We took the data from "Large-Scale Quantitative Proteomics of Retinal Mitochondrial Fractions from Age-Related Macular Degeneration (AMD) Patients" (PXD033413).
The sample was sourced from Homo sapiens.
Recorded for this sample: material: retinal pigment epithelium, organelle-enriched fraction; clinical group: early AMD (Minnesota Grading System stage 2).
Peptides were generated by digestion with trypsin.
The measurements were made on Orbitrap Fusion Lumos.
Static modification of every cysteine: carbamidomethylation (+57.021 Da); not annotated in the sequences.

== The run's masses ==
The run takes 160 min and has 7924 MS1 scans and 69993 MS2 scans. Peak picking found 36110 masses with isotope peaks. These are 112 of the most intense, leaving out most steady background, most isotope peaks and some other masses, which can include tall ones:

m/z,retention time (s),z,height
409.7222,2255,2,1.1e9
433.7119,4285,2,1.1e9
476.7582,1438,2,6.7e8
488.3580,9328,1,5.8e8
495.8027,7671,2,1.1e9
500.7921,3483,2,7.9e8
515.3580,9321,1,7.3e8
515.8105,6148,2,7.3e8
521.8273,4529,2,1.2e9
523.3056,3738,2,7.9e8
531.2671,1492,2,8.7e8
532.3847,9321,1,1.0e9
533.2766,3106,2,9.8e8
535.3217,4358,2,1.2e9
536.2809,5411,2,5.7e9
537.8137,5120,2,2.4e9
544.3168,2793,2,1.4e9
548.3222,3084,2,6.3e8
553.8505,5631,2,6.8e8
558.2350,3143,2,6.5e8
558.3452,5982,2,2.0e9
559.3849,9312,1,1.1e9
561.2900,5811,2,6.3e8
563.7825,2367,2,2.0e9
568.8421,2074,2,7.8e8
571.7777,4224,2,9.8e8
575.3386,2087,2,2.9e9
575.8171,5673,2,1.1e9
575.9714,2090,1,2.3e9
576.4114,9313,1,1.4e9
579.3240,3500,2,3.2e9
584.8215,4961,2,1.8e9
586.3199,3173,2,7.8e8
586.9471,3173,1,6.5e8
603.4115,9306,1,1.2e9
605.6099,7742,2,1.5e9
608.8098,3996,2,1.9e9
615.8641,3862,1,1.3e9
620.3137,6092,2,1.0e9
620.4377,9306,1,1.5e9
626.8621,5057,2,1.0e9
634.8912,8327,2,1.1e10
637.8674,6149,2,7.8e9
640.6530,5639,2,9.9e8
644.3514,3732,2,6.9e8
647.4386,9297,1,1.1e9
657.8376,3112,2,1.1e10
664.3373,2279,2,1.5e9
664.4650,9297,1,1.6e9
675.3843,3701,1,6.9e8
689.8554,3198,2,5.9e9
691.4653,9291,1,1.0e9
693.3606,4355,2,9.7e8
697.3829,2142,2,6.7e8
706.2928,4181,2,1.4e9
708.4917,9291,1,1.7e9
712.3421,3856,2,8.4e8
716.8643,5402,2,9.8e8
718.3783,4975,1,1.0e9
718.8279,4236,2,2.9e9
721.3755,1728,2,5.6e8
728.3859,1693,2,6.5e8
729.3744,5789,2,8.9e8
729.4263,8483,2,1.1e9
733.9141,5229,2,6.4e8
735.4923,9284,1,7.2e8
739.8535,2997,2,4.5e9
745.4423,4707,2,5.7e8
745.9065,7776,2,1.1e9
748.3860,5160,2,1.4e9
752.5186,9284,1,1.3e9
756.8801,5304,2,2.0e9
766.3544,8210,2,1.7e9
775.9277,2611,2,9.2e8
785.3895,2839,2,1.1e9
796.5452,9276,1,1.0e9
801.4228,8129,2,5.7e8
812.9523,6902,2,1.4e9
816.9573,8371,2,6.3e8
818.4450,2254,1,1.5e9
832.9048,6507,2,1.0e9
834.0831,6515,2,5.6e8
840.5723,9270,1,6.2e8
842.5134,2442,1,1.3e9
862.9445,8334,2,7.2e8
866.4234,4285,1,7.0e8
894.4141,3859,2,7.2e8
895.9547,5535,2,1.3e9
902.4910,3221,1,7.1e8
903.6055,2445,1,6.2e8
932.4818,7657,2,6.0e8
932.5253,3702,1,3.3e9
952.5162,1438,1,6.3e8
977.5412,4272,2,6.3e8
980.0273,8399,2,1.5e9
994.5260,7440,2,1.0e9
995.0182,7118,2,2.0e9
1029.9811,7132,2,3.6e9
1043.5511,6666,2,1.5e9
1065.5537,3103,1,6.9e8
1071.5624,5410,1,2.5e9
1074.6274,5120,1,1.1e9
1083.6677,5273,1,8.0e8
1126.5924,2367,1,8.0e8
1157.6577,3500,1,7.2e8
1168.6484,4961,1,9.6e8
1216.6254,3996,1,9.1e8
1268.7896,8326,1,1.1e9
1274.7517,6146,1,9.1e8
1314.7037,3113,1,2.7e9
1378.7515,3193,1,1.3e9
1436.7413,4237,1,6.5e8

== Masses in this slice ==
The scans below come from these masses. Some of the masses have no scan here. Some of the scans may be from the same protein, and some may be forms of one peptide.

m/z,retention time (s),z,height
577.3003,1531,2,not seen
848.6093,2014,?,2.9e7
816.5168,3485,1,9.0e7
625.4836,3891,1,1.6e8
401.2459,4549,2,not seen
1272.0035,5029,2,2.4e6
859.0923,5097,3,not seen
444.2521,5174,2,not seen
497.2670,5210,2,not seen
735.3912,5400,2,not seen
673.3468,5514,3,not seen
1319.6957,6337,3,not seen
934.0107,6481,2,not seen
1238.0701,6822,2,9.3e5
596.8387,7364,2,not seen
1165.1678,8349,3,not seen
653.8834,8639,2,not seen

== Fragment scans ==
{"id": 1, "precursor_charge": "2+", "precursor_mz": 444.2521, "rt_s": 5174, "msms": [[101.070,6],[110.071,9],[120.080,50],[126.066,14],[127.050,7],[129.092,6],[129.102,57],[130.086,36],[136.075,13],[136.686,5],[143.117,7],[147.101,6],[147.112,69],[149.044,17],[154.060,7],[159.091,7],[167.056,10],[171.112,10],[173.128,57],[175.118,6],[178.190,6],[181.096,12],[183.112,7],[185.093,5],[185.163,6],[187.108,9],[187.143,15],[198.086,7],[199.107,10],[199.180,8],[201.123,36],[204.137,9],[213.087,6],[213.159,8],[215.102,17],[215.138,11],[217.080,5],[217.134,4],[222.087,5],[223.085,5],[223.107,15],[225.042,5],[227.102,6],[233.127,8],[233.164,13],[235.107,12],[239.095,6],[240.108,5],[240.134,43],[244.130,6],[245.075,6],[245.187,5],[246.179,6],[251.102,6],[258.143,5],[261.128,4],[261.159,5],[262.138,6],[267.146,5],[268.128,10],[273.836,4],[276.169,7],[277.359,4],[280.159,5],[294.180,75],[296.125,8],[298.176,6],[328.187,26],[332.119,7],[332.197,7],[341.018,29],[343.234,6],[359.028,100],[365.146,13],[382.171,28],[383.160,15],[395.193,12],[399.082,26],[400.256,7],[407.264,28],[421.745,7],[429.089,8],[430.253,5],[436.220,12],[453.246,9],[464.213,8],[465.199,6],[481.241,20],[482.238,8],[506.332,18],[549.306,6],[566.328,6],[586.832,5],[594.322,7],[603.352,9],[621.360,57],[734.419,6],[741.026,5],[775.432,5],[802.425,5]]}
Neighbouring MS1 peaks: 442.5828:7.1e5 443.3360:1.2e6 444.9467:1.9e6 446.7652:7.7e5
Shortlist: {"NGLD[Dehydrated]VLFK": "25%", "other": "75%"}
Peaks accounted for:
immonium F	120.080
y(1)-H2O	129.102
y(1)-NH3	130.086
y(1)	147.112
b(2)-H2O	154.060
b(3)-H2O	267.146
b(3)-NH3	268.128
y(2)-H2O	276.169
y(2)	294.180
b(4)-NH3	365.146
b(4)	382.171
y(3)	407.264
a(5)	453.246
b(5)-NH3	464.213
b(5)	481.241
y(4)	506.332
a(6)	566.328
b(6)	594.322
y(5)	603.352

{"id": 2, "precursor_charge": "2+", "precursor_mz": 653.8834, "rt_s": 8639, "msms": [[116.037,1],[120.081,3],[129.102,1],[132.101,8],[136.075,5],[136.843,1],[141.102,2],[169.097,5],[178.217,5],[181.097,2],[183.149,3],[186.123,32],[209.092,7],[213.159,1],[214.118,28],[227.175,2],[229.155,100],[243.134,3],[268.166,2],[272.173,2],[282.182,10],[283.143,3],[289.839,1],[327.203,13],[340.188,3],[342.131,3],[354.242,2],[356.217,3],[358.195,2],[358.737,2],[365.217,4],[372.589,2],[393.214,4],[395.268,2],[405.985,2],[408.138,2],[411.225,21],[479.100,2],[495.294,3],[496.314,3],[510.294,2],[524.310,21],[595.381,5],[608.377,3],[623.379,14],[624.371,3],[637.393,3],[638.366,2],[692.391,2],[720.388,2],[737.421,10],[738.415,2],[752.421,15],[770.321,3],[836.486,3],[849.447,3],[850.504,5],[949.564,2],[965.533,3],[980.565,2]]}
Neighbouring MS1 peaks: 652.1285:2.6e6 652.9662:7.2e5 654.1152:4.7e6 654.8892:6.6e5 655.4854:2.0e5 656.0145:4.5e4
Shortlist: {"NVIPALELVEPI": "99%"}
Peaks accounted for:
y(1)	132.101
internal PA-CO	141.102
internal PA	169.097
a(2)	186.123
internal VI	213.159
b(2)	214.118
y(2)	229.155
internal LE	243.134
internal IPA	282.182
b(3)	327.203
y(3)-H2O	340.188
internal LEL	356.217
y(3)	358.195
internal PALE	411.225
b(5)	495.294
internal PALEL	524.310
b(6)	608.377
internal PALELV	623.379
b(7)-NH3	720.388
b(7)	737.421
b(8)	850.504
b(9)	949.564
y(9)	980.565

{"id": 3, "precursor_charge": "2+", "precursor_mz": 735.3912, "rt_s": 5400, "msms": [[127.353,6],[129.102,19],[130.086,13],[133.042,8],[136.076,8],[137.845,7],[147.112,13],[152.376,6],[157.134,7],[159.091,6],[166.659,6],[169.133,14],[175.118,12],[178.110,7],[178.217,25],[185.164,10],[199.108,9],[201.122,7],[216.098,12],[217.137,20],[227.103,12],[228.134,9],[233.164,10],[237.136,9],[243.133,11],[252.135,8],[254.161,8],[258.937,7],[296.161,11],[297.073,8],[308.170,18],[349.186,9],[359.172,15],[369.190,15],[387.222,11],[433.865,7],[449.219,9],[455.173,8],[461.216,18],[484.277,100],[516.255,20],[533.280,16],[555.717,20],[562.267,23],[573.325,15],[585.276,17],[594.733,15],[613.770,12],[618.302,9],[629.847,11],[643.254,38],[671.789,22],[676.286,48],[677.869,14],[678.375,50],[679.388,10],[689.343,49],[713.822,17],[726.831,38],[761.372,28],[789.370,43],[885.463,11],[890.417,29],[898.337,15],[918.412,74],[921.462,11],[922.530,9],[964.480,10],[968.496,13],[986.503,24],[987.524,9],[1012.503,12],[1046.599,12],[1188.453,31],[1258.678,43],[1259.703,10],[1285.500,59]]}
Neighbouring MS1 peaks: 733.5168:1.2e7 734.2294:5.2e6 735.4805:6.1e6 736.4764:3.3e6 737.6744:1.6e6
Shortlist: {"VHAYFAPVTPPTAV": "99%"}
Peaks accounted for:
immonium Y	136.076
b(2)	237.136
b(3)	308.170
y(4)	387.222
y(5)	484.277
b(10)-H2O 2+	533.280
b(5)	618.302
b(6)	689.343
b(8)	885.463
b(9)-H2O	968.496
b(9)	986.503

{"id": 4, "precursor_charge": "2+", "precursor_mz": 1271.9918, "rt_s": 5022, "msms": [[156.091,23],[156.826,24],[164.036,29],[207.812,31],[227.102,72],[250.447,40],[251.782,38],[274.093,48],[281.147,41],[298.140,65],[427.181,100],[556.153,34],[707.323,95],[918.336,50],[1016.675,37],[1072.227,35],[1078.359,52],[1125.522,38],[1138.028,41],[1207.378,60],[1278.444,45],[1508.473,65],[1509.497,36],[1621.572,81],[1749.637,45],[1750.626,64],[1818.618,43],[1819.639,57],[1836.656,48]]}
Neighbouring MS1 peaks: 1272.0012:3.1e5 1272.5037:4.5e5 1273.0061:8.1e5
Shortlist: {"HDDSSDNFCEADDIQSPEAEYV": "90%"}
Peaks accounted for:
internal PE	227.102
y(2)	281.147
internal PEA	298.140
internal PEAE	427.181
y(6)	707.323
b(8)	918.336
b(9)	1078.359
b(10)	1207.378
b(11)	1278.444
b(13)	1508.473
b(14)	1621.572
b(15)	1749.637
b(15) isotope	1750.626
b(16)-H2O	1818.618
b(16)-NH3	1819.639
b(16)	1836.656

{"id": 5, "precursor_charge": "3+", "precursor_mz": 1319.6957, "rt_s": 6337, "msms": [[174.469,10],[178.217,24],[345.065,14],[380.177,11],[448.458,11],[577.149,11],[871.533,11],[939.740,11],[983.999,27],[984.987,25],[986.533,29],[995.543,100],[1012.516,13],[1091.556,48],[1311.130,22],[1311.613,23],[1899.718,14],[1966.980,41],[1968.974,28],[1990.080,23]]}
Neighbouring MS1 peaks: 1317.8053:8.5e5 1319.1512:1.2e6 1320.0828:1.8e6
Shortlist: {"LVQDAYLSRPGRALAHQLGLAEDEDVLFTVFAQGQK selected as M+1": "40%", "other": "60%"}
Peaks accounted for:
y(18) 2+	983.999
b(18)-H2O 2+	986.533
b(18) 2+	995.543
y(18)	1966.980
b(18)	1990.080

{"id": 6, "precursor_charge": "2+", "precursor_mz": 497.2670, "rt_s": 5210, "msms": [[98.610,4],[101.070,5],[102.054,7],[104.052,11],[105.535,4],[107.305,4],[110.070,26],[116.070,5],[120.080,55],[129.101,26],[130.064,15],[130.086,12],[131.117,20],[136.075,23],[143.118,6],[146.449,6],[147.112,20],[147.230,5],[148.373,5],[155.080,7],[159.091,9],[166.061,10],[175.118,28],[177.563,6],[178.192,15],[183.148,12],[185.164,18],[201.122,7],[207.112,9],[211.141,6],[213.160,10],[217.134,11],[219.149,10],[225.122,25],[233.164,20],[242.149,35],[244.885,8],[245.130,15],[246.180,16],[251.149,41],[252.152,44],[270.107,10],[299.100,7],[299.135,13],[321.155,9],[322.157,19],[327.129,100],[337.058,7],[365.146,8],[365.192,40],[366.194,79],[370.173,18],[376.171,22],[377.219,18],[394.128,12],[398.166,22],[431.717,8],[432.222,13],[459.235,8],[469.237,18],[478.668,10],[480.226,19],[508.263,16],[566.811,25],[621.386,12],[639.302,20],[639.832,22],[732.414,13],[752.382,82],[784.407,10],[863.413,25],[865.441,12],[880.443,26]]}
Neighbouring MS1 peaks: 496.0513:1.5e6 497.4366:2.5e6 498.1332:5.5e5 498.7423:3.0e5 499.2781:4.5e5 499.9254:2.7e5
Shortlist: {"IQLMMMVK": "99%"}
Peaks accounted for:
immonium Q	101.070
immonium M	104.052
y(1)-H2O	129.101
y(1)-NH3	130.086
y(1)	147.112
b(2)-NH3	225.122
b(2)	242.149
y(2)	246.180
internal LMM	376.171
y(3)	377.219
internal MMM	394.128
y(4)	508.263
y(5)	639.302
y(6)	752.382
y(7)-NH3	863.413
y(7)	880.443

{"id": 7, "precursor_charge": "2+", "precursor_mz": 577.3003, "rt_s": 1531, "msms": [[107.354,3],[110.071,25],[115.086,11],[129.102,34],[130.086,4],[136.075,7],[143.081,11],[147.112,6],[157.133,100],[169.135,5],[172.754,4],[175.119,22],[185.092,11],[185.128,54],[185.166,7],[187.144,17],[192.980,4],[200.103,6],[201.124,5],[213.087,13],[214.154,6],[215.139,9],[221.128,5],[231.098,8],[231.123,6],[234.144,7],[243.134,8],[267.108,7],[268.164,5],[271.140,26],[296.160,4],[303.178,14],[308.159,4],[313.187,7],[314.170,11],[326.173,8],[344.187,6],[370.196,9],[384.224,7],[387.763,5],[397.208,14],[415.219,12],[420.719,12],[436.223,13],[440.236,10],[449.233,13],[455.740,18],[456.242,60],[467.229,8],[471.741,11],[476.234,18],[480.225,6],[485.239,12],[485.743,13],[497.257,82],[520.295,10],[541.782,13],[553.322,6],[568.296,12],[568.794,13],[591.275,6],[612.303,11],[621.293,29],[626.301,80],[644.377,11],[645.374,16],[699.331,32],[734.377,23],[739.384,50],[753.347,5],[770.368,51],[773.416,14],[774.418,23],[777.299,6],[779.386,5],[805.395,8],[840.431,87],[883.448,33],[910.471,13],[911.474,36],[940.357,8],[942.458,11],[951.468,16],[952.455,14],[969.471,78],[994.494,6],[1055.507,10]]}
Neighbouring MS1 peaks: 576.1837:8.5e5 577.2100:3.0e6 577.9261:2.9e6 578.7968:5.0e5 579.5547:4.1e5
Shortlist: {"ALETLEGHQR": "99%"}
Peaks accounted for:
immonium H	110.071
a(2)	157.133
y(1)	175.119
b(2)	185.128
internal TL-CO	187.144
internal ET-H2O	213.087
internal TL	215.139
internal ET	231.098
internal LE	243.134
b(3)-H2O	296.160
y(2)	303.178
b(3)	314.170
y(6) 2+	370.196
b(4)-H2O	397.208
b(4)	415.219
y(7) 2+	420.719
y(3)	440.236
y(8)-H2O 2+	476.234
y(4)-NH3	480.225
y(8) 2+	485.239
y(8) 2+ isotope	485.743
y(4)	497.257
y(9) 2+	541.782
prec-H2O 2+	568.296
prec-H2O 2+ isotope	568.794
y(5)	626.301
y(6)	739.384
y(7)	840.431
y(8)-H2O	951.468
y(8)-NH3	952.455
y(8)	969.471

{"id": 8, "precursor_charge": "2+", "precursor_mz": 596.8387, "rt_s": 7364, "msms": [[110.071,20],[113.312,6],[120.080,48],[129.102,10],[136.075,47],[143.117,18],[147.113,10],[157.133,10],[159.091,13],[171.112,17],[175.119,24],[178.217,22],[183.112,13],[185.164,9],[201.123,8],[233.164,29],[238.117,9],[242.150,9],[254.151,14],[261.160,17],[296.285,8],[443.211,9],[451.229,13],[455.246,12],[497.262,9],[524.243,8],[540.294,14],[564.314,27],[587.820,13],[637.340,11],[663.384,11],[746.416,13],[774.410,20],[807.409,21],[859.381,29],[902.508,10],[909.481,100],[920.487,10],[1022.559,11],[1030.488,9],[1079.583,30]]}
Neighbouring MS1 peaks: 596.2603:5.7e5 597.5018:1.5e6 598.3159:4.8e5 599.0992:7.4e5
Shortlist: {"LGIYT[Dehydrated]VLFER": "90%"}
Peaks accounted for:
immonium F	120.080
immonium Y	136.075
a(2)	143.117
b(2)	171.112
y(1)	175.119
internal T[Dehydrated]V	183.112
internal LF-CO	233.164
internal LF	261.160
y(3)	451.229
y(7) 2+	455.246
y(9) 2+	540.294
y(4)	564.314
y(5)	663.384
y(6)	746.416
y(7)	909.481
y(8)	1022.559
y(9)	1079.583

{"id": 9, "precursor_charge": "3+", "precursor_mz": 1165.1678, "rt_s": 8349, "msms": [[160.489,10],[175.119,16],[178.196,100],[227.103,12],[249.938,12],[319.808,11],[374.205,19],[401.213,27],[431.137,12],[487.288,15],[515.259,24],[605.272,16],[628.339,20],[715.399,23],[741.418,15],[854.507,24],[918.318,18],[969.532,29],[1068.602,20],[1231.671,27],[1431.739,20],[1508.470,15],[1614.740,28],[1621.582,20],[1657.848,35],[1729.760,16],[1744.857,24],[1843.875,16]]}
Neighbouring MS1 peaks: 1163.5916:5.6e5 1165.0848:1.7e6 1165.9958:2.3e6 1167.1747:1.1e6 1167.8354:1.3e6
Relative to scan 4, the neutral mass is about 950.51 Da heavier. Shared peaks include that scan's b(8), b(13) and b(14). Shifted by that mass: that scan's y(2) to 1231.671 (y(10) here), y(6) to 1657.848 (y(14) here).
Shortlist: {"HDDSSDNFCEADDIQSPEAEYVDLLLNPER": "99%"}
Peaks accounted for:
y(1)	175.119
internal PE	227.103
y(3)	401.213
internal EADD	431.137
y(4)	515.259
y(5)	628.339
y(6)	741.418
y(7)	854.507
b(8)	918.318
y(8)	969.532
y(9)	1068.602
y(10)	1231.671
y(12)	1431.739
b(13)	1508.470
b(14)	1621.582
y(14)	1657.848
y(15)	1744.857

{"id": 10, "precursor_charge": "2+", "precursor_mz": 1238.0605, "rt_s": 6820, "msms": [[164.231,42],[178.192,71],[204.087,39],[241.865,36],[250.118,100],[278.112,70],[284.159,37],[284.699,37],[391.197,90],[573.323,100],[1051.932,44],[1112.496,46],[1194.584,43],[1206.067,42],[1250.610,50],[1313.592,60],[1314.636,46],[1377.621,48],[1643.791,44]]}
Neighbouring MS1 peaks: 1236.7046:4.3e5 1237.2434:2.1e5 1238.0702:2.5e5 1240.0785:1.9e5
Shortlist: {"NYISQYSEIAIQMM[Oxidation]MHM[Oxidation]QPK": "15%", "NYISQYSEIAIQM[Oxidation]MMHM[Oxidation]QPK": "15%", "NYISQYSEIAIQMMM[Oxidation]HM[Oxidation]QPK": "15%", "NYISQYSEIAIQMM[Oxidation]M[Oxidation]HMQPK": "5%", "other": "50%"}
Peaks accounted for, taking the likeliest candidate:
a(2)	250.118
b(2)	278.112
b(3)	391.197
prec-CH4SO 2+	1206.067
y(11)	1377.621

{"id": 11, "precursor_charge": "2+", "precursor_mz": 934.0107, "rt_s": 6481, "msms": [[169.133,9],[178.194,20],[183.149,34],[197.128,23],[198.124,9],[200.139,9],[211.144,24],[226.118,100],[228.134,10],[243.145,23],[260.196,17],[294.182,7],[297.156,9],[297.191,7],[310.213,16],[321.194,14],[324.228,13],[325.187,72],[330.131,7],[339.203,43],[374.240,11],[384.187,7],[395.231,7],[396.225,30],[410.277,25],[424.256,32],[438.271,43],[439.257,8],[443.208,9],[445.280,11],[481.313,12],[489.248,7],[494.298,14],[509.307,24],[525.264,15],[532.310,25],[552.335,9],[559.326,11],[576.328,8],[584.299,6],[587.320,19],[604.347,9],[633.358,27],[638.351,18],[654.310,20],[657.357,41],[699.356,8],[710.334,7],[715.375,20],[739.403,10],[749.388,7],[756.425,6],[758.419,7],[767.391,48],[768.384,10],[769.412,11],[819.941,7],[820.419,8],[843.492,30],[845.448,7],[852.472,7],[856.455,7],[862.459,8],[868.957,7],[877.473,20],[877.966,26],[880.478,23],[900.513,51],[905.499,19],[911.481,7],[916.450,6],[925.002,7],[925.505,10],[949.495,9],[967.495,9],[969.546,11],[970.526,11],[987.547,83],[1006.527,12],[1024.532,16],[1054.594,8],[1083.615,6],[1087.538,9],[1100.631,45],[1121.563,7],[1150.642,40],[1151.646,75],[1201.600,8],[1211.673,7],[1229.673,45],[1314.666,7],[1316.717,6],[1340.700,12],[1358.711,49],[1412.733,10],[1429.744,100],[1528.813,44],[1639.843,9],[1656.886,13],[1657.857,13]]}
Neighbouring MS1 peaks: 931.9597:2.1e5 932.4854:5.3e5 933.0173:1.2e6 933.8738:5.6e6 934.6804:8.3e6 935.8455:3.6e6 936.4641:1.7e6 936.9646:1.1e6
Shortlist: {"LPQVAEEISGPLTSANKI": "99%"}
Peaks accounted for:
a(2)	183.149
internal PQ-CO	198.124
internal QV-CO	200.139
b(2)	211.144
internal PQ	226.118
internal QV	228.134
internal NK	243.145
y(2)	260.196
b(3)-H2O	321.194
internal PQV	325.187
internal AEE	330.131
b(3)	339.203
y(3)	374.240
internal PQVA	396.225
a(4)	410.277
b(4)	438.271
y(4)	445.280
a(5)	481.313
b(5)	509.307
internal PQVAE	525.264
y(5)	532.310
internal PLTSAN	584.299
y(6)	633.358
b(6)	638.351
internal PQVAEE	654.310
y(14) 2+	715.375
a(7)	739.403
b(7)-H2O	749.388
b(7)	767.391
y(16)-H2O 2+	819.941
y(16)-NH3 2+	820.419
y(8)	843.492
b(8)-H2O	862.459
y(17)-NH3 2+	868.957
y(17) 2+	877.473
b(8)	880.478
y(9)	900.513
prec-H2O 2+	925.002
prec-NH3 2+	925.505
b(9)-H2O	949.495
b(9)	967.495
y(10)-H2O	969.546
y(10)-NH3	970.526
y(10)	987.547
b(10)-H2O	1006.527
b(10)	1024.532
y(11)-NH3	1083.615
y(11)	1100.631
y(12)-H2O	1211.673
y(12)	1229.673
y(13)-H2O	1340.700
y(13)	1358.711
y(14)-NH3	1412.733
y(14)	1429.744
y(15)	1528.813
y(16)-NH3	1639.843
y(16)	1656.886

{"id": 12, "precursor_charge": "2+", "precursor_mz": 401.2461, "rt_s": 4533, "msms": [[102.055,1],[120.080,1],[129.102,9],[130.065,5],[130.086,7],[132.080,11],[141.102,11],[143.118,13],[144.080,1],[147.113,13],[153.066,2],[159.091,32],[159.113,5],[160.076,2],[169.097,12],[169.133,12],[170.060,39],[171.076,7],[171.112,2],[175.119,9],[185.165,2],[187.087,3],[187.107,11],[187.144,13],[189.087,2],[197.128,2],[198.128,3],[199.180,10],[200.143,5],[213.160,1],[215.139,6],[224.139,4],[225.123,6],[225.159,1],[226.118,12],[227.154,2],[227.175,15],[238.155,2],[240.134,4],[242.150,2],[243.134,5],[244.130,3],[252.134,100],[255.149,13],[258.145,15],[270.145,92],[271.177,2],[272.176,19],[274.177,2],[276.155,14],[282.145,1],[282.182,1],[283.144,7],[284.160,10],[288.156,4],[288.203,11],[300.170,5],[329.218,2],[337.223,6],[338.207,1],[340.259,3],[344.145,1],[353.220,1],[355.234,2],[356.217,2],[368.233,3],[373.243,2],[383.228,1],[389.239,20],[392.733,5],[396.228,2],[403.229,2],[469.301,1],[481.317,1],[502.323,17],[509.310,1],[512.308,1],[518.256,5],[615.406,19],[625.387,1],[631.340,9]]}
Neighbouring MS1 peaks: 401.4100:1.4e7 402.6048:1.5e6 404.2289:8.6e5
Shortlist: {"WLISIGL": "35%", "other": "65%"}
Peaks accounted for:
immonium W	159.091
y(2)-H2O	171.112
a(2)	272.176
b(2)	300.170
y(4)	389.239
prec-NH3 2+	392.733
y(5)	502.323
y(6)	615.406

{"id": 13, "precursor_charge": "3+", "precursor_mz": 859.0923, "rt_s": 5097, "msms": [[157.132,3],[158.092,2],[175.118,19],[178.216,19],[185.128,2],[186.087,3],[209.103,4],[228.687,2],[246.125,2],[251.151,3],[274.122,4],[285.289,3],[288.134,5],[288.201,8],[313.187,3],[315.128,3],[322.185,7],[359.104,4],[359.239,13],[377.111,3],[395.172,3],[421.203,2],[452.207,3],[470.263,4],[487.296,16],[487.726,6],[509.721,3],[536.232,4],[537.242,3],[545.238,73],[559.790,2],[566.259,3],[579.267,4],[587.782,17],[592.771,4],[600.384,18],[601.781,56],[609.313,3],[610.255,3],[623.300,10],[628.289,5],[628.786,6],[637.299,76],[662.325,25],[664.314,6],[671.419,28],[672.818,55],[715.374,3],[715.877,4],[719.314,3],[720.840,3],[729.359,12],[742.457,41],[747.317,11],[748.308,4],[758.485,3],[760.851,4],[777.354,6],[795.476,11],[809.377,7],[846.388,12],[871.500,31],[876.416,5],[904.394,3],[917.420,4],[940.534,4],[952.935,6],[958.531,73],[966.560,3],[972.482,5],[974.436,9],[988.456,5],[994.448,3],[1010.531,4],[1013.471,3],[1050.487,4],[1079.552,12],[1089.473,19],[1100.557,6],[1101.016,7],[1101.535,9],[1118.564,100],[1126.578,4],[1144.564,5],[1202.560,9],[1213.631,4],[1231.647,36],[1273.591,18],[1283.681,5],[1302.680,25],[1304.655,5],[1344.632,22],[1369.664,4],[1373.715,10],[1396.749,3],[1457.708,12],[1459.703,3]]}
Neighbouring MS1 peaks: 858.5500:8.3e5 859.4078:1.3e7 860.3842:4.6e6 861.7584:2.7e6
Shortlist: {"KPTHRQHDTQDLLEEVLCAER": "90%"}
Peaks accounted for:
y(1)-NH3	158.092
y(1)	175.118
b(11)-NH3 2+	664.314
b(11) 2+	672.818
b(12)-NH3 2+	720.840
b(12) 2+	729.359
y(7)	876.416
b(18) 2+	1101.016
b(9)	1101.535
y(10)-H2O	1213.631
b(11)	1344.632
b(12)	1457.708

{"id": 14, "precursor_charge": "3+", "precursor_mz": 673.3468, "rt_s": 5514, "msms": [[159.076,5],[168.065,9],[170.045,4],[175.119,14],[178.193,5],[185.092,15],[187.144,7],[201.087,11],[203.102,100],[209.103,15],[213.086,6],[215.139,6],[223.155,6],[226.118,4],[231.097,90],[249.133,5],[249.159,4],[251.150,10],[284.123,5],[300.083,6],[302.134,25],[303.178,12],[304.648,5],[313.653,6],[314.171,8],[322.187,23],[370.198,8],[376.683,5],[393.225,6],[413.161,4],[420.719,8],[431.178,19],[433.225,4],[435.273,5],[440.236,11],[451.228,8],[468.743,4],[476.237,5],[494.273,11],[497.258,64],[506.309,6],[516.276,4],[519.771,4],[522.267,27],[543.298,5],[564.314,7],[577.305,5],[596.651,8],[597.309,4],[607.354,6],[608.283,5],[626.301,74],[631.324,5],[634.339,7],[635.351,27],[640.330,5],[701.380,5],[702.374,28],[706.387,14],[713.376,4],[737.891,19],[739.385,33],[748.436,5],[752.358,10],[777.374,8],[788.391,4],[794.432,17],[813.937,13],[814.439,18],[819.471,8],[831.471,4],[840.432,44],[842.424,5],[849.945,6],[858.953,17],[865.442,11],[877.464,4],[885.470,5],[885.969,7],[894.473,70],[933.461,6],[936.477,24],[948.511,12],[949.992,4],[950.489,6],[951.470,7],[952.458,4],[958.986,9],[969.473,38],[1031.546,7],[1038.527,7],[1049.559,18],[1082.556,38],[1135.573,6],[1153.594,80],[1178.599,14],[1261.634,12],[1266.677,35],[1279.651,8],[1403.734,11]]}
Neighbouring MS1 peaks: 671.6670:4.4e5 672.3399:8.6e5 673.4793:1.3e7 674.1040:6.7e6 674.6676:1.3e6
Relative to scan 7, this peptide measures about 864.43 Da heavier. Shared peaks include that scan's y(3), y(4), y(5), y(6), y(6) 2+, y(7), y(7) 2+ and y(8). Shifted by that mass: that scan's b(2) to 1049.559 (b(10) here), b(3) to 1178.599 (b(11) here), b(4) to 1279.651 (b(12) here).
Shortlist: {"TEAEIAHIALETLEGHQR": "99%"}
Peaks accounted for:
y(1)	175.119
internal TL-CO	187.144
internal EA	201.087
a(2)	203.102
internal AH	209.103
b(2)-H2O	213.086
internal TL	215.139
internal HI-CO	223.155
b(2)	231.097
y(4) 2+	249.133
internal HI	251.150
b(3)-H2O	284.123
b(3)	302.134
y(2)	303.178
y(5)-H2O 2+	304.648
y(5) 2+	313.653
internal AEI	314.171
internal IAH	322.187
y(6) 2+	370.198
b(7) 2+	376.683
internal AHIA	393.225
y(7) 2+	420.719
b(4)	431.178
b(8) 2+	433.225
internal IAHI	435.273
y(3)	440.236
internal EIAH	451.228
b(9) 2+	468.743
y(8)-H2O 2+	476.237
y(4)	497.258
b(10)-H2O 2+	516.276
y(10) 2+	577.305
y(16) 3+	596.651
y(5)-H2O	608.283
y(5)	626.301
b(12)-H2O 2+	631.324
b(12) 2+	640.330
y(12) 2+	702.374
y(13) 2+	737.891
y(6)	739.385
b(7)	752.358
y(14) 2+	794.432
y(7)	840.432
y(15)-H2O 2+	849.945
y(15) 2+	858.953
b(8)	865.442
y(16)-H2O 2+	885.470
y(16)-H2O 2+ isotope	885.969
y(16) 2+	894.473
b(9)	936.477
y(17)-H2O 2+	949.992
y(17)-NH3 2+	950.489
y(8)-H2O	951.470
y(17) 2+	958.986
y(8)	969.473
b(10)-H2O	1031.546
b(10)	1049.559
y(9)	1082.556
y(10)	1153.594
b(11)	1178.599
b(12)-H2O	1261.634
y(11)	1266.677
b(12)	1279.651
y(12)	1403.734

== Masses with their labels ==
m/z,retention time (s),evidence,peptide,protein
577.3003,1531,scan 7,ALETLEGHQR,FLOT1
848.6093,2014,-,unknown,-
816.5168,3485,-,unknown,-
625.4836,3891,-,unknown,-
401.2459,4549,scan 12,WLISIGL (only a guess),"SASH1 (or a close relative), if the peptide is right"
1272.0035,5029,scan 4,HDDSSDNFCEADDIQSPEAEYV,ERO1A
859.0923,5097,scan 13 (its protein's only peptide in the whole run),KPTHRQHDTQDLLEEVLCAER,TRAK1 (rests on one peptide)
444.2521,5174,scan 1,NGLD[Dehydrated]VLFK (only a guess),"SLC25A11, if the peptide is right"
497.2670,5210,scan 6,IQLMMMVK,SASH1
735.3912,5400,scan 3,VHAYFAPVTPPTAV,FBXL2
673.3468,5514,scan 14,TEAEIAHIALETLEGHQR,FLOT1
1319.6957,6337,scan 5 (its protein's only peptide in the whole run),LVQDAYLSRPGRALAHQLGLAEDEDVLFTVFAQGQK selected as M+1 (only a guess),"PLXNA1, if the peptide is right (rests on one peptide)"
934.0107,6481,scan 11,LPQVAEEISGPLTSANKI,FLOT1
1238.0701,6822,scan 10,NYISQYSEIAIQMM[Oxidation]MHM[Oxidation]QPK (only a guess),"PSAP, if the peptide is right"
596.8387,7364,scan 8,LGIYT[Dehydrated]VLFER,SLC25A11
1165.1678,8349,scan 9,HDDSSDNFCEADDIQSPEAEYVDLLLNPER,ERO1A
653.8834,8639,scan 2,NVIPALELVEPI,PSAP

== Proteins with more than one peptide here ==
- Scans 4 and 9: 2 peptides of ERO1-like protein alpha (ERO1A, Q96HE7). These scans cover residues 158-187 of its 468 residues.
- Scans 7, 11 and 14: 3 peptides of Flotillin-1 (FLOT1, O75955). These scans cover residues 92-109 and 361-378 of its 427 residues.